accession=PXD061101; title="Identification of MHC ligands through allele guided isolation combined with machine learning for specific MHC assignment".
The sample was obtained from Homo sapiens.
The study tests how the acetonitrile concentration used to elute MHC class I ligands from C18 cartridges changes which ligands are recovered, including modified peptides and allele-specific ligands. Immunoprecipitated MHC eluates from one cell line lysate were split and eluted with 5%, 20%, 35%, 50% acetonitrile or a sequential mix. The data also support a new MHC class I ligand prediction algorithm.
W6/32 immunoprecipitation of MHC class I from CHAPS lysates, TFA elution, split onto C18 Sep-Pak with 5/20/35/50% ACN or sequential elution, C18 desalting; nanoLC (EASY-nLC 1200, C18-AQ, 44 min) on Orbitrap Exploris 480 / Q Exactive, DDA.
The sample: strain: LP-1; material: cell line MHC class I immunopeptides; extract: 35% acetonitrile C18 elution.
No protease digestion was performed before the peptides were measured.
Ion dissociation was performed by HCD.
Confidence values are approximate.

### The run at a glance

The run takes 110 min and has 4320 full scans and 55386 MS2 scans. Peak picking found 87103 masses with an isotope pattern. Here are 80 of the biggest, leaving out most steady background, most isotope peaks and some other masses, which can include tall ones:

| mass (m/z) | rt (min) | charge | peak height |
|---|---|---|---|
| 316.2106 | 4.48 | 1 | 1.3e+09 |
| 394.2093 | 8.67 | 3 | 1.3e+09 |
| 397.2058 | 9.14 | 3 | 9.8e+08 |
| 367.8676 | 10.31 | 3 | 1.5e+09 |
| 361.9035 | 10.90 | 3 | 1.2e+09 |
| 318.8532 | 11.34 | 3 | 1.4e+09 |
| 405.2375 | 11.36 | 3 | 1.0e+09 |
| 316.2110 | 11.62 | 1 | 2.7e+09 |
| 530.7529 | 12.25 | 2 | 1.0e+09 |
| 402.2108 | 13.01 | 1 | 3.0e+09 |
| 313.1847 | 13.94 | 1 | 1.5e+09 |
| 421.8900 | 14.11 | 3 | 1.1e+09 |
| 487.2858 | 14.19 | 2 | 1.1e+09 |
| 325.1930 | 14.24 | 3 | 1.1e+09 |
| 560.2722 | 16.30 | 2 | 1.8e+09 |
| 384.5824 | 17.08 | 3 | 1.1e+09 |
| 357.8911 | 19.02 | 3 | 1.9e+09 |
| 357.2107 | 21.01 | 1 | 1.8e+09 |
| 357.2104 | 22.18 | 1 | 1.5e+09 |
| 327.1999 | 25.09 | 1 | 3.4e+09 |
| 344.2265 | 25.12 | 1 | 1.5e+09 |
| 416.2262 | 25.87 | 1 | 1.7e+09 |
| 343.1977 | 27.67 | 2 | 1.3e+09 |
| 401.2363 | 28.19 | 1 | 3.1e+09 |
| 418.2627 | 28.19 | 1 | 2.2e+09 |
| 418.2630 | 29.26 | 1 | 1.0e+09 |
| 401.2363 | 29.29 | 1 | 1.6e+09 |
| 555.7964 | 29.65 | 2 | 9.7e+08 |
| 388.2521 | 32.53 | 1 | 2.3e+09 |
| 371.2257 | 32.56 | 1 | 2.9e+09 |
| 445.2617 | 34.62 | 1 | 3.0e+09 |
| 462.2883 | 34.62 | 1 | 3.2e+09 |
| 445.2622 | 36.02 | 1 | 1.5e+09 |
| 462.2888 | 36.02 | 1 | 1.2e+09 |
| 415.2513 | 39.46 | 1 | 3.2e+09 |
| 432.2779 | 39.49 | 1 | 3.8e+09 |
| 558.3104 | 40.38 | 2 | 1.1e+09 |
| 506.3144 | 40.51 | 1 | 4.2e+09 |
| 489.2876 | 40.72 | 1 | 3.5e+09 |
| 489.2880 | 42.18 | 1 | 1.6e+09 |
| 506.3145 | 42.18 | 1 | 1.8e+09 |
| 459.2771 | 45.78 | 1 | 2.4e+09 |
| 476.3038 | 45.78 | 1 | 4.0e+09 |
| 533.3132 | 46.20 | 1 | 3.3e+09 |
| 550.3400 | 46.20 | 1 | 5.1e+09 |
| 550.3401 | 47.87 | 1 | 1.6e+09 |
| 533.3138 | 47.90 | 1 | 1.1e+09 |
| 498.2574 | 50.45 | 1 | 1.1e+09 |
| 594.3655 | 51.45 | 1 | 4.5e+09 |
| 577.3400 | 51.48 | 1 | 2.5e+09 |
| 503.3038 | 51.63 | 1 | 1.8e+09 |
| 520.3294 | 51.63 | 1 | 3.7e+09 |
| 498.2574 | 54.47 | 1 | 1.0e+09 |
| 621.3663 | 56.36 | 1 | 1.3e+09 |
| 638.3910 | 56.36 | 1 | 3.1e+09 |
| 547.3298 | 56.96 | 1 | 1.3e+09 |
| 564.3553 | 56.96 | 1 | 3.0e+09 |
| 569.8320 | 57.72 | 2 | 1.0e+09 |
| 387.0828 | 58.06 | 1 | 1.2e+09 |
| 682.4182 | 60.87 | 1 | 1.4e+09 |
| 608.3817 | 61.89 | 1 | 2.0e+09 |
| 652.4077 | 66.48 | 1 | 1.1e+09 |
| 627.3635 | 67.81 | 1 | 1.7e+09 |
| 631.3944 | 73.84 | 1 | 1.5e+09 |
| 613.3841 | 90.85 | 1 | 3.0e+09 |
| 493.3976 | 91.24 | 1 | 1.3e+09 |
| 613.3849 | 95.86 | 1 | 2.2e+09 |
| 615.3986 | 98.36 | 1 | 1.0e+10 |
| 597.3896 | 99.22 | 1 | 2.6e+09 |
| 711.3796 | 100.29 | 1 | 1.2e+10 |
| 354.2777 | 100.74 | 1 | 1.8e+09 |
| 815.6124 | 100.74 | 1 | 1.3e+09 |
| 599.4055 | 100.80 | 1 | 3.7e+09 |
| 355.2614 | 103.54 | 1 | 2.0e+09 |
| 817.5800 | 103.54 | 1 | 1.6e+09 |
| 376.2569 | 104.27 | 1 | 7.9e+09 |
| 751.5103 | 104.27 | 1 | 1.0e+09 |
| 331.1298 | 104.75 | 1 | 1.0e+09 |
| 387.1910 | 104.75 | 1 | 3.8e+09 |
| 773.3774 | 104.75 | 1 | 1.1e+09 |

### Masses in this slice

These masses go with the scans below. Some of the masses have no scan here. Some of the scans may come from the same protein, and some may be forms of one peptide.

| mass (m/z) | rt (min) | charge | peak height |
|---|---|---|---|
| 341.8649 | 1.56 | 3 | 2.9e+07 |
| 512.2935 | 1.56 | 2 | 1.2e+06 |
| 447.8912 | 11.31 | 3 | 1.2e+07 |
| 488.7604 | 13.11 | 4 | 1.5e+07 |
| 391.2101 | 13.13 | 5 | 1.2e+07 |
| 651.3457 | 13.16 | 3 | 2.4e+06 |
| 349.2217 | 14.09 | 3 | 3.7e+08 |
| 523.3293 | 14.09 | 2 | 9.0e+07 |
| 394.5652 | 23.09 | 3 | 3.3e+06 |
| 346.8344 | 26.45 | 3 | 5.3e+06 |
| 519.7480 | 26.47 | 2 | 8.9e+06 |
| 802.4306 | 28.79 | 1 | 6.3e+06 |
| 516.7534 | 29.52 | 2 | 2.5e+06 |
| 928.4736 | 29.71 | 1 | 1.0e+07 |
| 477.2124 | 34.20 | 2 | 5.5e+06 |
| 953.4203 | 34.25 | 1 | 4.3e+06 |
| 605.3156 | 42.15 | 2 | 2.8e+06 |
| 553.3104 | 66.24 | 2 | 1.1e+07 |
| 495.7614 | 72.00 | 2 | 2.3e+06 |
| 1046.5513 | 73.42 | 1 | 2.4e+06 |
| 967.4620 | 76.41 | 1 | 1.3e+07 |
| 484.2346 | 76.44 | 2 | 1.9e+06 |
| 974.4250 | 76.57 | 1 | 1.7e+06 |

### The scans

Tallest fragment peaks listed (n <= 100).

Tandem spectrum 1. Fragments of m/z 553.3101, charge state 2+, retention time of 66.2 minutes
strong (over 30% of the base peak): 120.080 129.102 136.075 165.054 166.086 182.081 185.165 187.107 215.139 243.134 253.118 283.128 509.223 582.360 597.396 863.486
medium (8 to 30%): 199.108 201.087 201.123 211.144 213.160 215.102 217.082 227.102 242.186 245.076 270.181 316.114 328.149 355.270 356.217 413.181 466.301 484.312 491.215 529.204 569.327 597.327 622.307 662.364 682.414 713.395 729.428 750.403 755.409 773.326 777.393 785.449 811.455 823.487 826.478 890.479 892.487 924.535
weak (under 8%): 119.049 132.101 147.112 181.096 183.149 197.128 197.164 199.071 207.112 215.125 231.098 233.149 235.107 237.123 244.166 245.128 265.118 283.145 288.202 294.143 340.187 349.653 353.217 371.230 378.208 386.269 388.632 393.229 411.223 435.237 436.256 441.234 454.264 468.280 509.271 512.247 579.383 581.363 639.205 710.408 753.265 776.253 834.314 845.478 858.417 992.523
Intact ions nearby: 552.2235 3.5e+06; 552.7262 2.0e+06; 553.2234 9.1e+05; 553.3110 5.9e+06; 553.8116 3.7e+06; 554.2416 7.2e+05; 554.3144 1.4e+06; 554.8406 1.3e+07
Interpreted peaks: 136.075 is imm. Y, 182.081 is y1, 215.139 is a2, 243.134 is b2, 265.118 is y2-H2O, 283.128 is y2, 328.149 is int(PET), 340.187 is int(IPE), 353.217 is int(EIK-H2O), 355.270 is int(IKI), 356.217 is b3, 371.230 is int(EIK), 441.234 is int(IPET), 454.264 is b8-NH3^2+, 466.301 is b4-H2O, 468.280 is int(KIPE), 484.312 is b4, 491.215 is y4-H2O, 509.223 is y4, 579.383 is b5-H2O, 597.396 is b5, 622.307 is y5, 750.403 is y6, 823.487 is b7, 845.478 is y7-H2O, 863.486 is y7, 924.535 is b8, 992.523 is y8
Plausible peptides:
1) LEIKIPETY, 0.99
From: Ubiquitin-conjugating enzyme E2 K (UBE2K, P61086)

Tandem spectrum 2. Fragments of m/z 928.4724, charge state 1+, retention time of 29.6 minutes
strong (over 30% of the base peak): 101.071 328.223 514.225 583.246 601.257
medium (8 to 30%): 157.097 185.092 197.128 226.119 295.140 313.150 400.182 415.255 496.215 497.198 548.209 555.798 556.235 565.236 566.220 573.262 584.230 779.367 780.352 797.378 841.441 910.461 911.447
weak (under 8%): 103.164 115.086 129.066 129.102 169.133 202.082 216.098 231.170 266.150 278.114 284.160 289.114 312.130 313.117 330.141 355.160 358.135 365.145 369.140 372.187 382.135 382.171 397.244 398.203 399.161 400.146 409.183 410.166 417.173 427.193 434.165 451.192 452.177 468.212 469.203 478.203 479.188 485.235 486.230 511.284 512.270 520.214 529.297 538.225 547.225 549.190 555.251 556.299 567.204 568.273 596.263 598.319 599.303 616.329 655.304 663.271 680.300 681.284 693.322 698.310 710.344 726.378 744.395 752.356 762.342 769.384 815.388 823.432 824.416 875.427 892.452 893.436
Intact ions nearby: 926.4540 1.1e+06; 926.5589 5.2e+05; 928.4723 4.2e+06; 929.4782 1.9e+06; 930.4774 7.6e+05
Interpreted peaks: 101.071 is imm. Q, 157.097 is a2, 169.133 is int(PV-CO), 185.092 is b2, 197.128 is int(PV), 202.082 is int(SN), 216.098 is int(QS), 226.119 is int(PQ), 231.170 is y2, 266.150 is int(SPV-H2O), 284.160 is int(SPV), 289.114 is int(SNS), 312.130 is int(QSN-H2O), 313.150 is b3, 328.223 is y3, 330.141 is int(QSN), 372.187 is a4, 382.171 is b4-H2O, 397.244 is y4-H2O, 398.203 is int(NSPV), 400.182 is b4, 415.255 is y4, 417.173 is int(QSNS), 427.193 is int(PQSN), 486.230 is a5, 496.215 is b5-H2O, 497.198 is b5-NH3, 511.284 is y5-H2O, 512.270 is y5-NH3, 514.225 is b5, 529.297 is y5, 573.262 is a6, 583.246 is b6-H2O, 584.230 is b6-NH3, 598.319 is y6-H2O, 599.303 is y6-NH3, 601.257 is b6, 616.329 is y6, 680.300 is b7-H2O, 681.284 is b7-NH3, 698.310 is b7, 726.378 is y7-H2O, 744.395 is y7, 769.384 is a8, 779.367 is b8-H2O, 780.352 is b8-NH3, 797.378 is b8, 823.432 is y8-H2O, 824.416 is y8-NH3, 841.441 is y8, 910.461 is parent-H2O, 911.447 is parent-NH3
Plausible peptides:
1) SPQSNSPVL, 0.99
From: Abasic site processing protein HMCES (HMCES, Q96FZ2)

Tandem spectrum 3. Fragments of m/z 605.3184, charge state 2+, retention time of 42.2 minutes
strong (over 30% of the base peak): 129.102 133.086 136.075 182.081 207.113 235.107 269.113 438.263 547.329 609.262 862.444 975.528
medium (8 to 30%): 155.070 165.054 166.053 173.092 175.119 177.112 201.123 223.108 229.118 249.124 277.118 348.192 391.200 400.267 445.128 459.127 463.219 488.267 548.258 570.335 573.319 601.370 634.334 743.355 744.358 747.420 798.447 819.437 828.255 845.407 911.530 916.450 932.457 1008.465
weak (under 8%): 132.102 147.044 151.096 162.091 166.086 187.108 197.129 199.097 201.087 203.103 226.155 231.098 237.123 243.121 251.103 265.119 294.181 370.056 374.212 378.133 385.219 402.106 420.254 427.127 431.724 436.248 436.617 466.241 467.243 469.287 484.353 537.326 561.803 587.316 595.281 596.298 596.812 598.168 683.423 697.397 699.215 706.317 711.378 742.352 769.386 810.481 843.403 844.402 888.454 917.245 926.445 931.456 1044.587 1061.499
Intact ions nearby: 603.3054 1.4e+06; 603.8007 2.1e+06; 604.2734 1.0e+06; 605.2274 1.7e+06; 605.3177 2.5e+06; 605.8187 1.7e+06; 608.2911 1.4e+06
Interpreted peaks: 166.053 is y1, 207.113 is a2, 235.107 is b2, 277.118 is y2-NH3, 348.192 is b3, 374.212 is y6^2+, 391.200 is y3, 431.724 is y7^2+, 463.219 is b4, 469.287 is int(SRPK), 488.267 is y8^2+, 561.803 is y9^2+, 570.335 is y5-CH4SO, 573.319 is parent-CH4SO^2+, 634.334 is y5, 683.423 is y6-CH4SO, 747.420 is y6, 798.447 is y7-CH4SO, 819.437 is b7, 862.444 is y7, 911.530 is y8-CH4SO, 975.528 is y8, 1044.587 is b9
Plausible peptides:
1) SFLDISRPKM(ox), 0.99
From: DNA damage-binding protein 1 (DDB1, Q16531)
Another precursor seems to contribute: EAYTFEGARY [z=2] - 182.081 is y1, 201.087 is b2, 466.241 is y4, 595.281 is y5, 742.352 is y6, 843.403 is y7

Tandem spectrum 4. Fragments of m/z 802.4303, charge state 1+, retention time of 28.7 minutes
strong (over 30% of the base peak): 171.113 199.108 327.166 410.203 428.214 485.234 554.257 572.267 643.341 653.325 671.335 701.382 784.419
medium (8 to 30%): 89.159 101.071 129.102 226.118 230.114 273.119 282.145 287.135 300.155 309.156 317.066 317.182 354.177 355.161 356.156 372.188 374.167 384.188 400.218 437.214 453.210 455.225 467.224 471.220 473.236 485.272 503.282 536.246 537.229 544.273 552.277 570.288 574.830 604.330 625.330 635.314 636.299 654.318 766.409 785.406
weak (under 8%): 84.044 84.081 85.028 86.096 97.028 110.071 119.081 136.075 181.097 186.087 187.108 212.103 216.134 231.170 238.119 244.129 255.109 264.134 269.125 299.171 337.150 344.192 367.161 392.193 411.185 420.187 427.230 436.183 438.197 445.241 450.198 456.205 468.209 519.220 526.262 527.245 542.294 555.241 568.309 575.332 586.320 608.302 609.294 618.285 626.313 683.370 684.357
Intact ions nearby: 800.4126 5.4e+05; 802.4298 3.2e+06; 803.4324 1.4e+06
Interpreted peaks: 84.044 is imm. Q-NH3, 86.096 is imm. L/I, 101.071 is imm. Q, 171.113 is a2, 186.087 is int(QG), 187.108 is int(SV), 199.108 is b2, 212.103 is int(TQ-H2O), 226.118 is int(GSV-H2O), 230.114 is int(TQ), 231.170 is y2, 244.129 is int(GSV), 255.109 is int(QGS-H2O), 269.125 is int(TQG-H2O), 273.119 is int(QGS), 287.135 is int(TQG), 300.155 is b3, 309.156 is int(PTQ-H2O), 327.166 is int(PTQ), 372.188 is int(QGSV), 374.167 is int(TQGS), 384.188 is int(PTQG), 400.218 is a4, 410.203 is b4-H2O, 411.185 is b4-NH3, 428.214 is b4, 467.224 is b5-H2O, 468.209 is b5-NH3, 471.220 is int(PTQGS), 485.234 is b5, 485.272 is y5-H2O, 503.282 is y5, 544.273 is a6, 554.257 is b6-H2O, 555.241 is b6-NH3, 570.288 is int(PTQGSV), 572.267 is b6, 586.320 is y6-H2O, 604.330 is y6, 643.341 is a7, 653.325 is b7-H2O, 671.335 is b7, 683.370 is y7-H2O, 684.357 is y7-NH3, 701.382 is y7, 784.419 is parent-H2O, 785.406 is parent-NH3
Plausible peptides:
1) TPTQGSVL, 0.99
From: DNA damage-binding protein 1 (DDB1, Q16531)

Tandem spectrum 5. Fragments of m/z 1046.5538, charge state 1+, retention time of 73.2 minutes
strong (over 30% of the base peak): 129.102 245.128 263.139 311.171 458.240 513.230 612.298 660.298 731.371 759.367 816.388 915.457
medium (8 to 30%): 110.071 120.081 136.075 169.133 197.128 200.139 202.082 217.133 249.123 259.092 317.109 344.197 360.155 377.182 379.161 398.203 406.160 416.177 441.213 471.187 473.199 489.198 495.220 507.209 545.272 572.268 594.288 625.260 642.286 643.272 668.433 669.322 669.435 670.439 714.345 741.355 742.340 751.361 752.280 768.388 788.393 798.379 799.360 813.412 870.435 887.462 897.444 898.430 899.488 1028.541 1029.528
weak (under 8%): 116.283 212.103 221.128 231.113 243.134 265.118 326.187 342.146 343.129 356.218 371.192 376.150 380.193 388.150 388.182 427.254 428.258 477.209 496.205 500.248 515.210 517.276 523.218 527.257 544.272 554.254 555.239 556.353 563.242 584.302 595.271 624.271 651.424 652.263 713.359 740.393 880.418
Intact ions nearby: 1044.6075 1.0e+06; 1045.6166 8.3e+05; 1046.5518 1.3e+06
Interpreted peaks: 120.081 is imm. F, 217.133 is a2, 245.128 is b2, 311.171 is int(PVN), 317.109 is int(NSD), 344.197 is b3, 371.192 is int(DVGV), 398.203 is int(PVNS), 416.177 is int(VNSD), 458.240 is b4, 513.230 is int(PVNSD), 517.276 is a5, 527.257 is b5-H2O, 545.272 is b5, 612.298 is int(PVNSDV), 642.286 is b6-H2O, 643.272 is b6-NH3, 660.298 is b6, 731.371 is a7, 741.355 is b7-H2O, 742.340 is b7-NH3, 759.367 is b7, 788.393 is a8, 798.379 is b8-H2O, 799.360 is b8-NH3, 816.388 is b8, 887.462 is a9, 897.444 is b9-H2O, 898.430 is b9-NH3, 899.488 is y9, 915.457 is b9, 1028.541 is parent-H2O, 1029.528 is parent-NH3
Plausible peptides:
1) FPVNSDVGVL, 0.99
From: Coatomer subunit delta (ARCN1, P48444)

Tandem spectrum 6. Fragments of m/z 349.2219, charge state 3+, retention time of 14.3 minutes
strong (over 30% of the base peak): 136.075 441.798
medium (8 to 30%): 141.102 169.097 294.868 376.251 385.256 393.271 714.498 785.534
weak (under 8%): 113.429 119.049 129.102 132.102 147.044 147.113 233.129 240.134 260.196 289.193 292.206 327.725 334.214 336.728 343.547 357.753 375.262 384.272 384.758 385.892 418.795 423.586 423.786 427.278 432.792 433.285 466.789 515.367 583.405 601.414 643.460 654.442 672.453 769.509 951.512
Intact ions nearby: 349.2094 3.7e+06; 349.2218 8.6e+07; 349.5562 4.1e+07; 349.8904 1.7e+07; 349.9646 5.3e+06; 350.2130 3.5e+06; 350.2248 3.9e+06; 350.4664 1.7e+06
Interpreted peaks: 132.102 is y1, 136.075 is imm. Y, 141.102 is int(PA-CO), 169.097 is int(PA), 233.129 is a2, 240.134 is int(PAA), 260.196 is y2, 294.868 is y8^3+, 343.547 is parent-NH3^3+, 357.753 is y6^2+, 384.272 is int(KRV), 384.758 is y7-NH3^2+, 393.271 is y7^2+, 427.278 is int(AAKR), 433.285 is y8-NH3^2+, 441.798 is y8^2+, 515.367 is y4, 643.460 is y5, 714.498 is y6, 785.534 is y7
Plausible peptides:
1) YPAAKRVKL, 0.99
From: Myc proto-oncogene protein (MYC, P01106)

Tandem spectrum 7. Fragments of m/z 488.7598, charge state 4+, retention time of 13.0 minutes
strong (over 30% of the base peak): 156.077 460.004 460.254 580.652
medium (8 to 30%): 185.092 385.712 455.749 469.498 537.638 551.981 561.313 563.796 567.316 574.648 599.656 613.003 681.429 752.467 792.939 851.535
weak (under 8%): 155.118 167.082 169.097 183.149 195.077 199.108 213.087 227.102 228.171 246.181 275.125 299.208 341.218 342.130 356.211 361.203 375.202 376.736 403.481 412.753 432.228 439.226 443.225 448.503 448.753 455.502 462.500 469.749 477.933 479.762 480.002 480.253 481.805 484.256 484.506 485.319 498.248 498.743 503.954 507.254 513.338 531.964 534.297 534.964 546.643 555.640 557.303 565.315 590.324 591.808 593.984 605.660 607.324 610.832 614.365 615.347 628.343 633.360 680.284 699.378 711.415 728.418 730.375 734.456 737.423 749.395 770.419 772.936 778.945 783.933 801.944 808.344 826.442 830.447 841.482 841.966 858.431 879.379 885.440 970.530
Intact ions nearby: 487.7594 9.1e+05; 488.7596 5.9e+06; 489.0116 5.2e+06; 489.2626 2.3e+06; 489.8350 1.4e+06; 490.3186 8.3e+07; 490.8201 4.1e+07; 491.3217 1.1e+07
Interpreted peaks: 156.077 is y1, 185.092 is a2, 195.077 is b2-H2O, 213.087 is b2, 275.125 is y2-H2O, 342.130 is b3, 385.712 is y6^2+, 403.481 is y13^4+, 443.225 is y7^2+, 460.004 is y15^4+, 460.254 is y15^4+ isotope, 484.256 is parent-H2O^4+, 484.506 is parent-NH3^4+, 485.319 is int(TRVK), 498.248 is y8-H2O^2+, 498.743 is y8-NH3^2+, 503.954 is y12^3+, 507.254 is y8^2+, 534.297 is b9^2+, 537.638 is y13^3+, 563.796 is y9^2+, 580.652 is y14^3+, 591.808 is b10^2+, 599.656 is b15^3+, 613.003 is y15^3+, 699.378 is y5, 711.415 is int(PETRVK), 770.419 is y6, 826.442 is b7, 830.447 is b14^2+, 885.440 is y7
Plausible peptides:
1) DPETRVKIQDAHRLHH, 0.99
From: WD repeat-containing protein 1 (WDR1, O75083)

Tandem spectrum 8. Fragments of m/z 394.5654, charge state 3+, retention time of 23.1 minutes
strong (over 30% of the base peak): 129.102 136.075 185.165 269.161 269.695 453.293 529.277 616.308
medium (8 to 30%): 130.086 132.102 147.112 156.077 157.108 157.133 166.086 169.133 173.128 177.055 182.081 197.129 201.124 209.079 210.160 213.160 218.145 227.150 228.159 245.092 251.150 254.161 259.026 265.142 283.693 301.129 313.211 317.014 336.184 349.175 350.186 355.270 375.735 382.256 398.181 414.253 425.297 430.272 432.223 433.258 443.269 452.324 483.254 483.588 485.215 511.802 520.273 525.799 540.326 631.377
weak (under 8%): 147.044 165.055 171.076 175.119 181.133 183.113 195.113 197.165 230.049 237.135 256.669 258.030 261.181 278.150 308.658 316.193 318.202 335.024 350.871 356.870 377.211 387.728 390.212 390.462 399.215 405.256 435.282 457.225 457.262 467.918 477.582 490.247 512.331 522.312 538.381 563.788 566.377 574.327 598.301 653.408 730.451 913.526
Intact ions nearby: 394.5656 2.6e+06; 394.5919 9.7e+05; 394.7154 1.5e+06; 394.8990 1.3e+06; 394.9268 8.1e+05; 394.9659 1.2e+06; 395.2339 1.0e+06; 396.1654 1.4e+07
Interpreted peaks: 132.102 is y1, 136.075 is imm. Y, 218.145 is b4-H2O^2+, 227.150 is b4^2+, 237.135 is b2-NH3, 251.150 is y2-H2O, 254.161 is b2, 265.142 is y4^2+, 269.161 is y2, 283.693 is b5^2+, 308.658 is y5^2+, 318.202 is b6-H2O^2+, 375.735 is b7^2+, 382.256 is b3, 398.181 is int(PYH), 425.297 is a4, 432.223 is y3, 435.282 is b4-H2O, 453.293 is b4, 457.262 is b8^2+, 485.215 is int(SPYH), 525.799 is b9^2+, 529.277 is y4, 538.381 is a5, 566.377 is b5, 598.301 is y5-H2O, 616.308 is y5, 653.408 is b6, 913.526 is b8
Plausible peptides:
1) RPKAISPYHL, 0.99
From: Nucleotidyltransferase MB21D2 (MB21D2, Q8IYB1)

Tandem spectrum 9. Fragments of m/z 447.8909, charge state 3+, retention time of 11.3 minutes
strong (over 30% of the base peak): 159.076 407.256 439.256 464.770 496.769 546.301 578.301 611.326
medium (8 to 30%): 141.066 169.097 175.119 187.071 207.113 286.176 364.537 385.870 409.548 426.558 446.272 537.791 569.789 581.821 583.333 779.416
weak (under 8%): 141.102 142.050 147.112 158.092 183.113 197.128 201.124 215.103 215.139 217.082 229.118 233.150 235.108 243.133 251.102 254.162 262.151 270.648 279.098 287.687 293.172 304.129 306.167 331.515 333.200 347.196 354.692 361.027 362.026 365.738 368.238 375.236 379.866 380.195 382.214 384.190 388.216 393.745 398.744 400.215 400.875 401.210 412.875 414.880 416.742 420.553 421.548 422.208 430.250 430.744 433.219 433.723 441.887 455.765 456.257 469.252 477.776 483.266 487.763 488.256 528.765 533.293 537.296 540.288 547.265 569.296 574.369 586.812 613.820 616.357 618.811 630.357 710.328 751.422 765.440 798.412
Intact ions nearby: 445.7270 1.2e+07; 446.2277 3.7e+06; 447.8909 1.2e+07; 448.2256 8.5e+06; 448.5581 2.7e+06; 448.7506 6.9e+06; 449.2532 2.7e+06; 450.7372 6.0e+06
Interpreted peaks: 158.092 is y1-NH3, 159.076 is a2, 175.119 is y1, 183.113 is int(LS-H2O), 187.071 is b2, 201.124 is int(LS), 207.113 is int(AY-CO), 235.108 is int(AY), 251.102 is int(YD-CO), 262.151 is y2, 279.098 is int(YD), 287.687 is y5^2+, 331.515 is y8^3+, 365.738 is y6^2+, 375.236 is y3, 385.870 is y9^3+, 407.256 is y7-CH4SO^2+, 409.548 is y10^3+, 426.558 is parent-CH4SO^3+, 430.250 is y7-H2O^2+, 430.744 is y7-NH3^2+, 439.256 is y7^2+, 441.887 is parent-H2O^3+, 446.272 is y4, 464.770 is y8-CH4SO^2+, 487.763 is y8-H2O^2+, 488.256 is y8-NH3^2+, 496.769 is y8^2+, 546.301 is y9-CH4SO^2+, 547.265 is int(DM(ox)RK), 569.296 is y9-H2O^2+, 569.789 is y9-NH3^2+, 574.369 is y5, 578.301 is y9^2+, 581.821 is y10-CH4SO^2+, 613.820 is y10^2+
Plausible peptides:
1) DAYDM(ox)RKALSR, 0.99
From: N-alpha-acetyltransferase 20 (NAA20, P61599)
Another precursor seems to contribute: RPSQAAPAV [z=2] - 254.162 is b2, 286.176 is y3, 469.252 is b4, 540.288 is b5, 611.326 is b6, 779.416 is b8

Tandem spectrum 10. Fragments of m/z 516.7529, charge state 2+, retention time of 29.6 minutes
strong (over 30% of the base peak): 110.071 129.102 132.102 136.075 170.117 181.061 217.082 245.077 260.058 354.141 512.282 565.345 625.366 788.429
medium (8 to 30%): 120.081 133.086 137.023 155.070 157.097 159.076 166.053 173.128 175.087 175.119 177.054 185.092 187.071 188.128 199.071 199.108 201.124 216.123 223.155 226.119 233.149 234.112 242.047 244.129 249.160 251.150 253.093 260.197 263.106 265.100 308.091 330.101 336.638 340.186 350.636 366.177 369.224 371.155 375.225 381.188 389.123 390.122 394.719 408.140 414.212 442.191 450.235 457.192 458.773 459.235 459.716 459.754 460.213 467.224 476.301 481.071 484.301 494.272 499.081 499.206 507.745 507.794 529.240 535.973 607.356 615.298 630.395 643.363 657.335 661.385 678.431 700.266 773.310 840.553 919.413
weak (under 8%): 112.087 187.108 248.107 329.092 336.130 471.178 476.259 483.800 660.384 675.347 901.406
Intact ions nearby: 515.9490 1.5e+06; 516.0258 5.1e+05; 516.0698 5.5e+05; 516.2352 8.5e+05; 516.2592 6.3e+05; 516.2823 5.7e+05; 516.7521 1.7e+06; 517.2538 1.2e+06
Interpreted peaks: 110.071 is imm. H, 132.102 is y1, 136.075 is imm. Y, 217.082 is a2, 245.077 is b2, 260.197 is y2, 366.177 is int(LHD), 375.225 is y3, 381.188 is int(HDK), 394.719 is y6^2+, 408.140 is b3, 414.212 is int(YLH), 450.235 is y7-H2O^2+, 459.235 is y7^2+, 494.272 is y4-H2O, 507.745 is parent-H2O^2+, 512.282 is y4, 529.240 is int(YLHD), 607.356 is y5-H2O, 625.366 is y5, 773.310 is b6, 788.429 is y6, 901.406 is b7
Plausible peptides:
1) DEYLHDKL, 0.99
From: Polypeptide N-acetylgalactosaminyltransferase 3 (GALNT3, Q14435)

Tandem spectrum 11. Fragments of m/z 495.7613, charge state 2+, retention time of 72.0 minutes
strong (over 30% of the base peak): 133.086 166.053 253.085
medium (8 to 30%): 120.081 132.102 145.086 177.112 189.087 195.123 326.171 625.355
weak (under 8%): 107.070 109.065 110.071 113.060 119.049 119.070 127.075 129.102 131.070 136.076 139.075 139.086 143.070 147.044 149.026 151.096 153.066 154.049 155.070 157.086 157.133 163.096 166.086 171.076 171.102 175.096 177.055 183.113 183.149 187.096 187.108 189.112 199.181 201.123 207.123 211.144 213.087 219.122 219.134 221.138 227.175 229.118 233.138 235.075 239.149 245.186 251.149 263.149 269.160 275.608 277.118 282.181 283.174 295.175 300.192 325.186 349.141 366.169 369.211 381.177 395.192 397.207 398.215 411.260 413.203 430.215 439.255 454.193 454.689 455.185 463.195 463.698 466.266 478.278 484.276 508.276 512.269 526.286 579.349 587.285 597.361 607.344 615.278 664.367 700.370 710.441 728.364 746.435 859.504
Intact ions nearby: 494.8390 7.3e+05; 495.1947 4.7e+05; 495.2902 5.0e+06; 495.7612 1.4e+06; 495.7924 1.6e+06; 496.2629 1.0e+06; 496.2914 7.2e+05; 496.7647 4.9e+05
Interpreted peaks: 166.053 is y1, 183.149 is a2, 189.087 is y2-CH4SO, 211.144 is b2, 235.075 is y2-H2O, 253.085 is y2, 282.181 is int(LSV-H2O), 300.192 is int(LSV), 326.171 is b3, 366.169 is y3, 411.260 is a4, 413.203 is int(PDLS), 439.255 is b4, 508.276 is b5-H2O, 512.269 is int(PDLSV), 526.286 is b5, 597.361 is a6, 607.344 is b6-H2O, 625.355 is b6
Plausible peptides:
1) LPDLSVISM(ox), 0.98
From: Zinc finger protein 880 (ZNF880, Q6PDB4)

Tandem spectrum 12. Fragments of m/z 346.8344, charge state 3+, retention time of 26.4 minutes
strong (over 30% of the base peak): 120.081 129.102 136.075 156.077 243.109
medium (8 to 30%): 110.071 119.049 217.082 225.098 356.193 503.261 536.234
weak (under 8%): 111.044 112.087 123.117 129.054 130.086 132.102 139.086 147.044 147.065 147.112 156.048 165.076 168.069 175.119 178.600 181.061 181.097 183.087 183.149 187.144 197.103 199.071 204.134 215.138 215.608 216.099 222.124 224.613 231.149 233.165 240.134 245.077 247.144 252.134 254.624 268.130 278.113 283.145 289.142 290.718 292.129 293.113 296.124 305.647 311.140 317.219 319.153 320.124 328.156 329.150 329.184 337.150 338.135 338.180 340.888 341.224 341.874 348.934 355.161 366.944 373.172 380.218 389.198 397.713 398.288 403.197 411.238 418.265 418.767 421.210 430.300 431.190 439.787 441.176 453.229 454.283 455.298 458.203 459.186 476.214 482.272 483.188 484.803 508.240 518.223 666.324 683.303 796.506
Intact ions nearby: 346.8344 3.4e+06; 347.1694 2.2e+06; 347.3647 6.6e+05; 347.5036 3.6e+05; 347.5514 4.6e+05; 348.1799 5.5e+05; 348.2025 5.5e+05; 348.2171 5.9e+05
Interpreted peaks: 110.071 is imm. H, 120.081 is imm. F, 136.075 is imm. Y, 156.077 is y1, 178.600 is y3^2+, 217.082 is a2, 225.098 is y2-H2O, 243.109 is y2, 245.077 is b2, 252.134 is y4^2+, 283.145 is int(YF-CO), 311.140 is int(YF), 338.180 is y3-H2O, 355.161 is b3-H2O, 356.193 is y3, 373.172 is b3, 389.198 is y6-NH3^2+, 397.713 is y6^2+, 403.197 is int(EKY-H2O), 421.210 is int(EKY), 453.229 is y7-H2O^2+, 503.261 is y4, 508.240 is a4, 518.223 is b4-H2O, 536.234 is b4, 666.324 is y5, 683.303 is b5
Plausible peptides:
1) DEKYFISH, 0.99
From: Ribonucleoside-diphosphate reductase subunit M2 B (RRM2B, Q7LG56)

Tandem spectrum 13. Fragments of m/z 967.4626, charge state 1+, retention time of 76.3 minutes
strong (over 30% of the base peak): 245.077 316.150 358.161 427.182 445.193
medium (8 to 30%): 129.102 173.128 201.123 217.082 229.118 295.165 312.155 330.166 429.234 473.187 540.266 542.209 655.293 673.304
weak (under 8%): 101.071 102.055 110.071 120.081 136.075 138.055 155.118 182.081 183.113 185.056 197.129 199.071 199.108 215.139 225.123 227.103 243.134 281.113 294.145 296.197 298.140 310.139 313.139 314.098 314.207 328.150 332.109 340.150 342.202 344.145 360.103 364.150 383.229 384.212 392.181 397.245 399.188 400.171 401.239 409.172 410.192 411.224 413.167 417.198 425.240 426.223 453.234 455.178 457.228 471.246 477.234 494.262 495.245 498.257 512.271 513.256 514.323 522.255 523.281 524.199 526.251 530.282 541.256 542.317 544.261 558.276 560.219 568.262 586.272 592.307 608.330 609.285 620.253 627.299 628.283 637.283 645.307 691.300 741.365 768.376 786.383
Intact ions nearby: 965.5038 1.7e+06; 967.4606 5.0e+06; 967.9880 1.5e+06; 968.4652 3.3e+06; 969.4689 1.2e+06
Interpreted peaks: 102.055 is imm. E, 136.075 is imm. Y, 173.128 is int(IS-CO), 182.081 is y1, 183.113 is int(IS-H2O), 201.123 is int(IS), 215.139 is int(EI-CO), 217.082 is a2, 225.123 is int(EI-H2O), 229.118 is int(ID), 243.134 is int(EI), 245.077 is b2, 295.165 is y2, 296.197 is int(ISI-H2O), 298.140 is int(SID-H2O), 314.207 is int(ISI), 316.150 is int(SID), 330.166 is a3, 342.202 is int(IDL), 358.161 is b3, 392.181 is y3-H2O, 410.192 is y3, 417.198 is a4, 427.182 is b4-H2O, 429.234 is int(ISID), 445.193 is b4, 523.281 is y4, 530.282 is a5, 540.266 is b5-H2O, 558.276 is b5, 645.307 is a6, 655.293 is b6-H2O, 673.304 is b6, 768.376 is b7-H2O, 786.383 is b7
Plausible peptides:
1) DEISIDLY, 0.99
From: Mediator of RNA polymerase II transcription subunit 22 (MED22, Q15528)

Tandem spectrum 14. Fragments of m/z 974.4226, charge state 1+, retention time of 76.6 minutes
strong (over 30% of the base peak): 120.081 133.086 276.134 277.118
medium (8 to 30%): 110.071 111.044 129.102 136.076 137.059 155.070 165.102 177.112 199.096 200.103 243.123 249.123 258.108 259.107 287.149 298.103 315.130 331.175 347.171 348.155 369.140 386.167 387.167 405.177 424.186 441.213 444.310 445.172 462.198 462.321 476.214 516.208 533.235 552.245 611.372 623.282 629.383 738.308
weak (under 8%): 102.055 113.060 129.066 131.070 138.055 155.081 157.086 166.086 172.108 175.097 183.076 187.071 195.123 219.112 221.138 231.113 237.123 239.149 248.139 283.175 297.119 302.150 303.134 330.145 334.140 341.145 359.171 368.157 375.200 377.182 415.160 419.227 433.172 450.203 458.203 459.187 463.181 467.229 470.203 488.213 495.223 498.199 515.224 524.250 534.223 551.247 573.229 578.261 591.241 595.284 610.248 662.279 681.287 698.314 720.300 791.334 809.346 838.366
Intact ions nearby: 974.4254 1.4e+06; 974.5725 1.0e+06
Interpreted peaks: 102.055 is imm. E, 120.081 is imm. F, 166.086 is y1, 219.112 is y2-H2O, 237.123 is y2, 249.123 is a2, 258.108 is int(ADA), 277.118 is b2, 315.130 is int(QAD), 334.140 is y3-H2O, 347.171 is int(FQA), 386.167 is int(QADA), 405.177 is y4-H2O, 424.186 is b3, 462.198 is int(FQAD), 476.214 is int(EFQA), 524.250 is a4, 533.235 is y5-H2O, 534.223 is y5-NH3, 551.247 is y5, 552.245 is b4, 595.284 is a5, 623.282 is b5, 681.287 is y6-NH3, 698.314 is y6, 720.300 is b6-H2O, 738.308 is b6, 791.334 is b7-H2O, 809.346 is b7
Plausible peptides:
1) FEFQADAF, 0.99
From: CAAX prenyl protease 1 homolog (ZMPSTE24, O75844)

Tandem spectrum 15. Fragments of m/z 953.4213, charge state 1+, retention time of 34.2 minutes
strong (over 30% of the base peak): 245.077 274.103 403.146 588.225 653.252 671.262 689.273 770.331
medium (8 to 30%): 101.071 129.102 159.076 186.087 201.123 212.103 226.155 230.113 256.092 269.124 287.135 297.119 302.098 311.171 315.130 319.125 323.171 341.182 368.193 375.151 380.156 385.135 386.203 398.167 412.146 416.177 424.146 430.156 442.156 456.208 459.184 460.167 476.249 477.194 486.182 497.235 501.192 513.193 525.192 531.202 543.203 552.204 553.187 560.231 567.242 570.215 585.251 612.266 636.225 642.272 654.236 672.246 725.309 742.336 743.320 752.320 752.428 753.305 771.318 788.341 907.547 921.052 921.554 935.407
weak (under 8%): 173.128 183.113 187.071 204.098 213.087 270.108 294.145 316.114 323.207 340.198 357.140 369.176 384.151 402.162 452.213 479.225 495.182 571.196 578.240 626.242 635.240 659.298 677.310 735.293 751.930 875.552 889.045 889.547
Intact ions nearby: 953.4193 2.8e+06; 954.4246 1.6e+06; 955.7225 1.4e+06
Interpreted peaks: 101.071 is imm. Q, 159.076 is b2, 269.124 is int(GQT-H2O), 274.103 is b3, 287.135 is int(GQT), 297.119 is int(EGQ-H2O), 302.098 is int(DEG), 315.130 is int(EGQ), 316.114 is int(ADE), 375.151 is a4, 385.135 is b4-H2O, 386.203 is int(GQTV), 403.146 is b4, 416.177 is int(EGQT), 430.156 is int(DEGQ), 442.156 is b5-H2O, 460.167 is b5, 476.249 is y4-H2O, 560.231 is a6, 570.215 is b6-H2O, 571.196 is b6-NH3, 588.225 is b6, 671.262 is b7-H2O, 672.246 is b7-NH3, 689.273 is b7, 770.331 is b8-H2O, 771.318 is b8-NH3, 788.341 is b8, 935.407 is parent-H2O
Plausible peptides:
1) SADEGQTVF, 0.99
From: DNA-directed RNA polymerase I subunit RPA12 (POLR1H, Q9P1U0)

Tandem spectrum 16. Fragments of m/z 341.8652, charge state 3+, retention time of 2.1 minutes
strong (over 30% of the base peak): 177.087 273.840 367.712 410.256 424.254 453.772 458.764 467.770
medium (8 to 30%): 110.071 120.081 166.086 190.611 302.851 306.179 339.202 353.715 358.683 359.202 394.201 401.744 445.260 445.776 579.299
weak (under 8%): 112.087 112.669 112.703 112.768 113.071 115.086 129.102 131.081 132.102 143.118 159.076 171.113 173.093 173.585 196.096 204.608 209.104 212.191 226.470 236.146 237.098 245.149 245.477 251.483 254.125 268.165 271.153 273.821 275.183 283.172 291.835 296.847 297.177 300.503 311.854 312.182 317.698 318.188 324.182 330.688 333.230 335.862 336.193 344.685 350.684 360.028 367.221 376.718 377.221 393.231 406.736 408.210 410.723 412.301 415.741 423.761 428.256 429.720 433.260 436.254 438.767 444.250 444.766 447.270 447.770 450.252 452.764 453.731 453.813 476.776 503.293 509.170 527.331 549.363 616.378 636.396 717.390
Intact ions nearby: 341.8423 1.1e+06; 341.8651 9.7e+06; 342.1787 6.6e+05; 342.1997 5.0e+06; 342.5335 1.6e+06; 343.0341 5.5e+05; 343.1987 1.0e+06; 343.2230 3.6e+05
Interpreted peaks: 110.071 is imm. H, 112.087 is imm. R-NH3, 159.076 is y2-H2O, 177.087 is y2, 196.096 is b3-NH3^2+, 204.608 is b3^2+, 254.125 is b2-NH3, 271.153 is b2, 330.688 is b5-NH3^2+, 335.862 is parent-H2O^3+, 336.193 is parent-NH3^3+, 339.202 is b5^2+, 359.202 is b6-NH3^2+, 367.712 is b6^2+, 377.221 is y7^2+, 408.210 is b3, 415.741 is b7-NH3^2+, 424.254 is b7^2+, 458.764 is b8-H2O^2+, 467.770 is b8^2+, 503.293 is y5, 616.378 is y6, 717.390 is b6-NH3
Plausible peptides:
1) NRHLRGLSA, 0.99
From: Transcription factor MafF (MAFF, Q9ULX9)

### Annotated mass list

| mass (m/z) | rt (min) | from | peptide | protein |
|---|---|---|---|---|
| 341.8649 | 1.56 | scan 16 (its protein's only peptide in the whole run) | NRHLRGLSA | MAFF (rests on one peptide) |
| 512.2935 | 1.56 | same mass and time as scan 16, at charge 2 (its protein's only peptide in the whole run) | NRHLRGLSA | MAFF (rests on one peptide) |
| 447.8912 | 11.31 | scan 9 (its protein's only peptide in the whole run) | DAYDM(ox)RKALSR | NAA20 (rests on one peptide) |
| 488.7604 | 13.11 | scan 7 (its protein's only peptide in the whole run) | DPETRVKIQDAHRLHH | WDR1 (rests on one peptide) |
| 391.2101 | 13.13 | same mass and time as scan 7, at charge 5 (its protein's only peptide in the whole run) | DPETRVKIQDAHRLHH | WDR1 (rests on one peptide) |
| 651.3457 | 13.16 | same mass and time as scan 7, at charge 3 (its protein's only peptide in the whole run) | DPETRVKIQDAHRLHH | WDR1 (rests on one peptide) |
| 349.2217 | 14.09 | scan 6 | YPAAKRVKL | MYC |
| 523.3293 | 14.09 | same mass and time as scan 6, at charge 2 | YPAAKRVKL | MYC |
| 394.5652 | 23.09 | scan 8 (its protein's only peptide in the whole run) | RPKAISPYHL | MB21D2 (rests on one peptide) |
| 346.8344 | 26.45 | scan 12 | DEKYFISH | RRM2B |
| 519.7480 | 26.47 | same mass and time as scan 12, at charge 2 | DEKYFISH | RRM2B |
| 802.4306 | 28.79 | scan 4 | TPTQGSVL | DDB1 |
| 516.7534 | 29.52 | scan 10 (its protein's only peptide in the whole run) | DEYLHDKL | GALNT3 (rests on one peptide) |
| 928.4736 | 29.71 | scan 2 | SPQSNSPVL | HMCES |
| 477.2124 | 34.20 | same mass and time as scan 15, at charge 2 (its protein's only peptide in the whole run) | SADEGQTVF | POLR1H (rests on one peptide) |
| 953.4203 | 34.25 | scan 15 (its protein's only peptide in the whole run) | SADEGQTVF | POLR1H (rests on one peptide) |
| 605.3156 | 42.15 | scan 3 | SFLDISRPKM(ox) | DDB1 |
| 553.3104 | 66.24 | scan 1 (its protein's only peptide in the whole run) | LEIKIPETY | UBE2K (rests on one peptide) |
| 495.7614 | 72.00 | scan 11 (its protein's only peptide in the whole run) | LPDLSVISM(ox) | ZNF880 (rests on one peptide) |
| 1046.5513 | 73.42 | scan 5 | FPVNSDVGVL | ARCN1 |
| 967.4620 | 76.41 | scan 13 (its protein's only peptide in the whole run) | DEISIDLY | MED22 (rests on one peptide) |
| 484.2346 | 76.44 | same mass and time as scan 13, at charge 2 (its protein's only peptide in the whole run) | DEISIDLY | MED22 (rests on one peptide) |
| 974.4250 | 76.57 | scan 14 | FEFQADAF | ZMPSTE24 |

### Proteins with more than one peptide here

- Scans 3 and 4: 2 peptides of DNA damage-binding protein 1 (DDB1, Q16531). These scans cover residues 1022-1029 and 1096-1105 of its 1140 residues.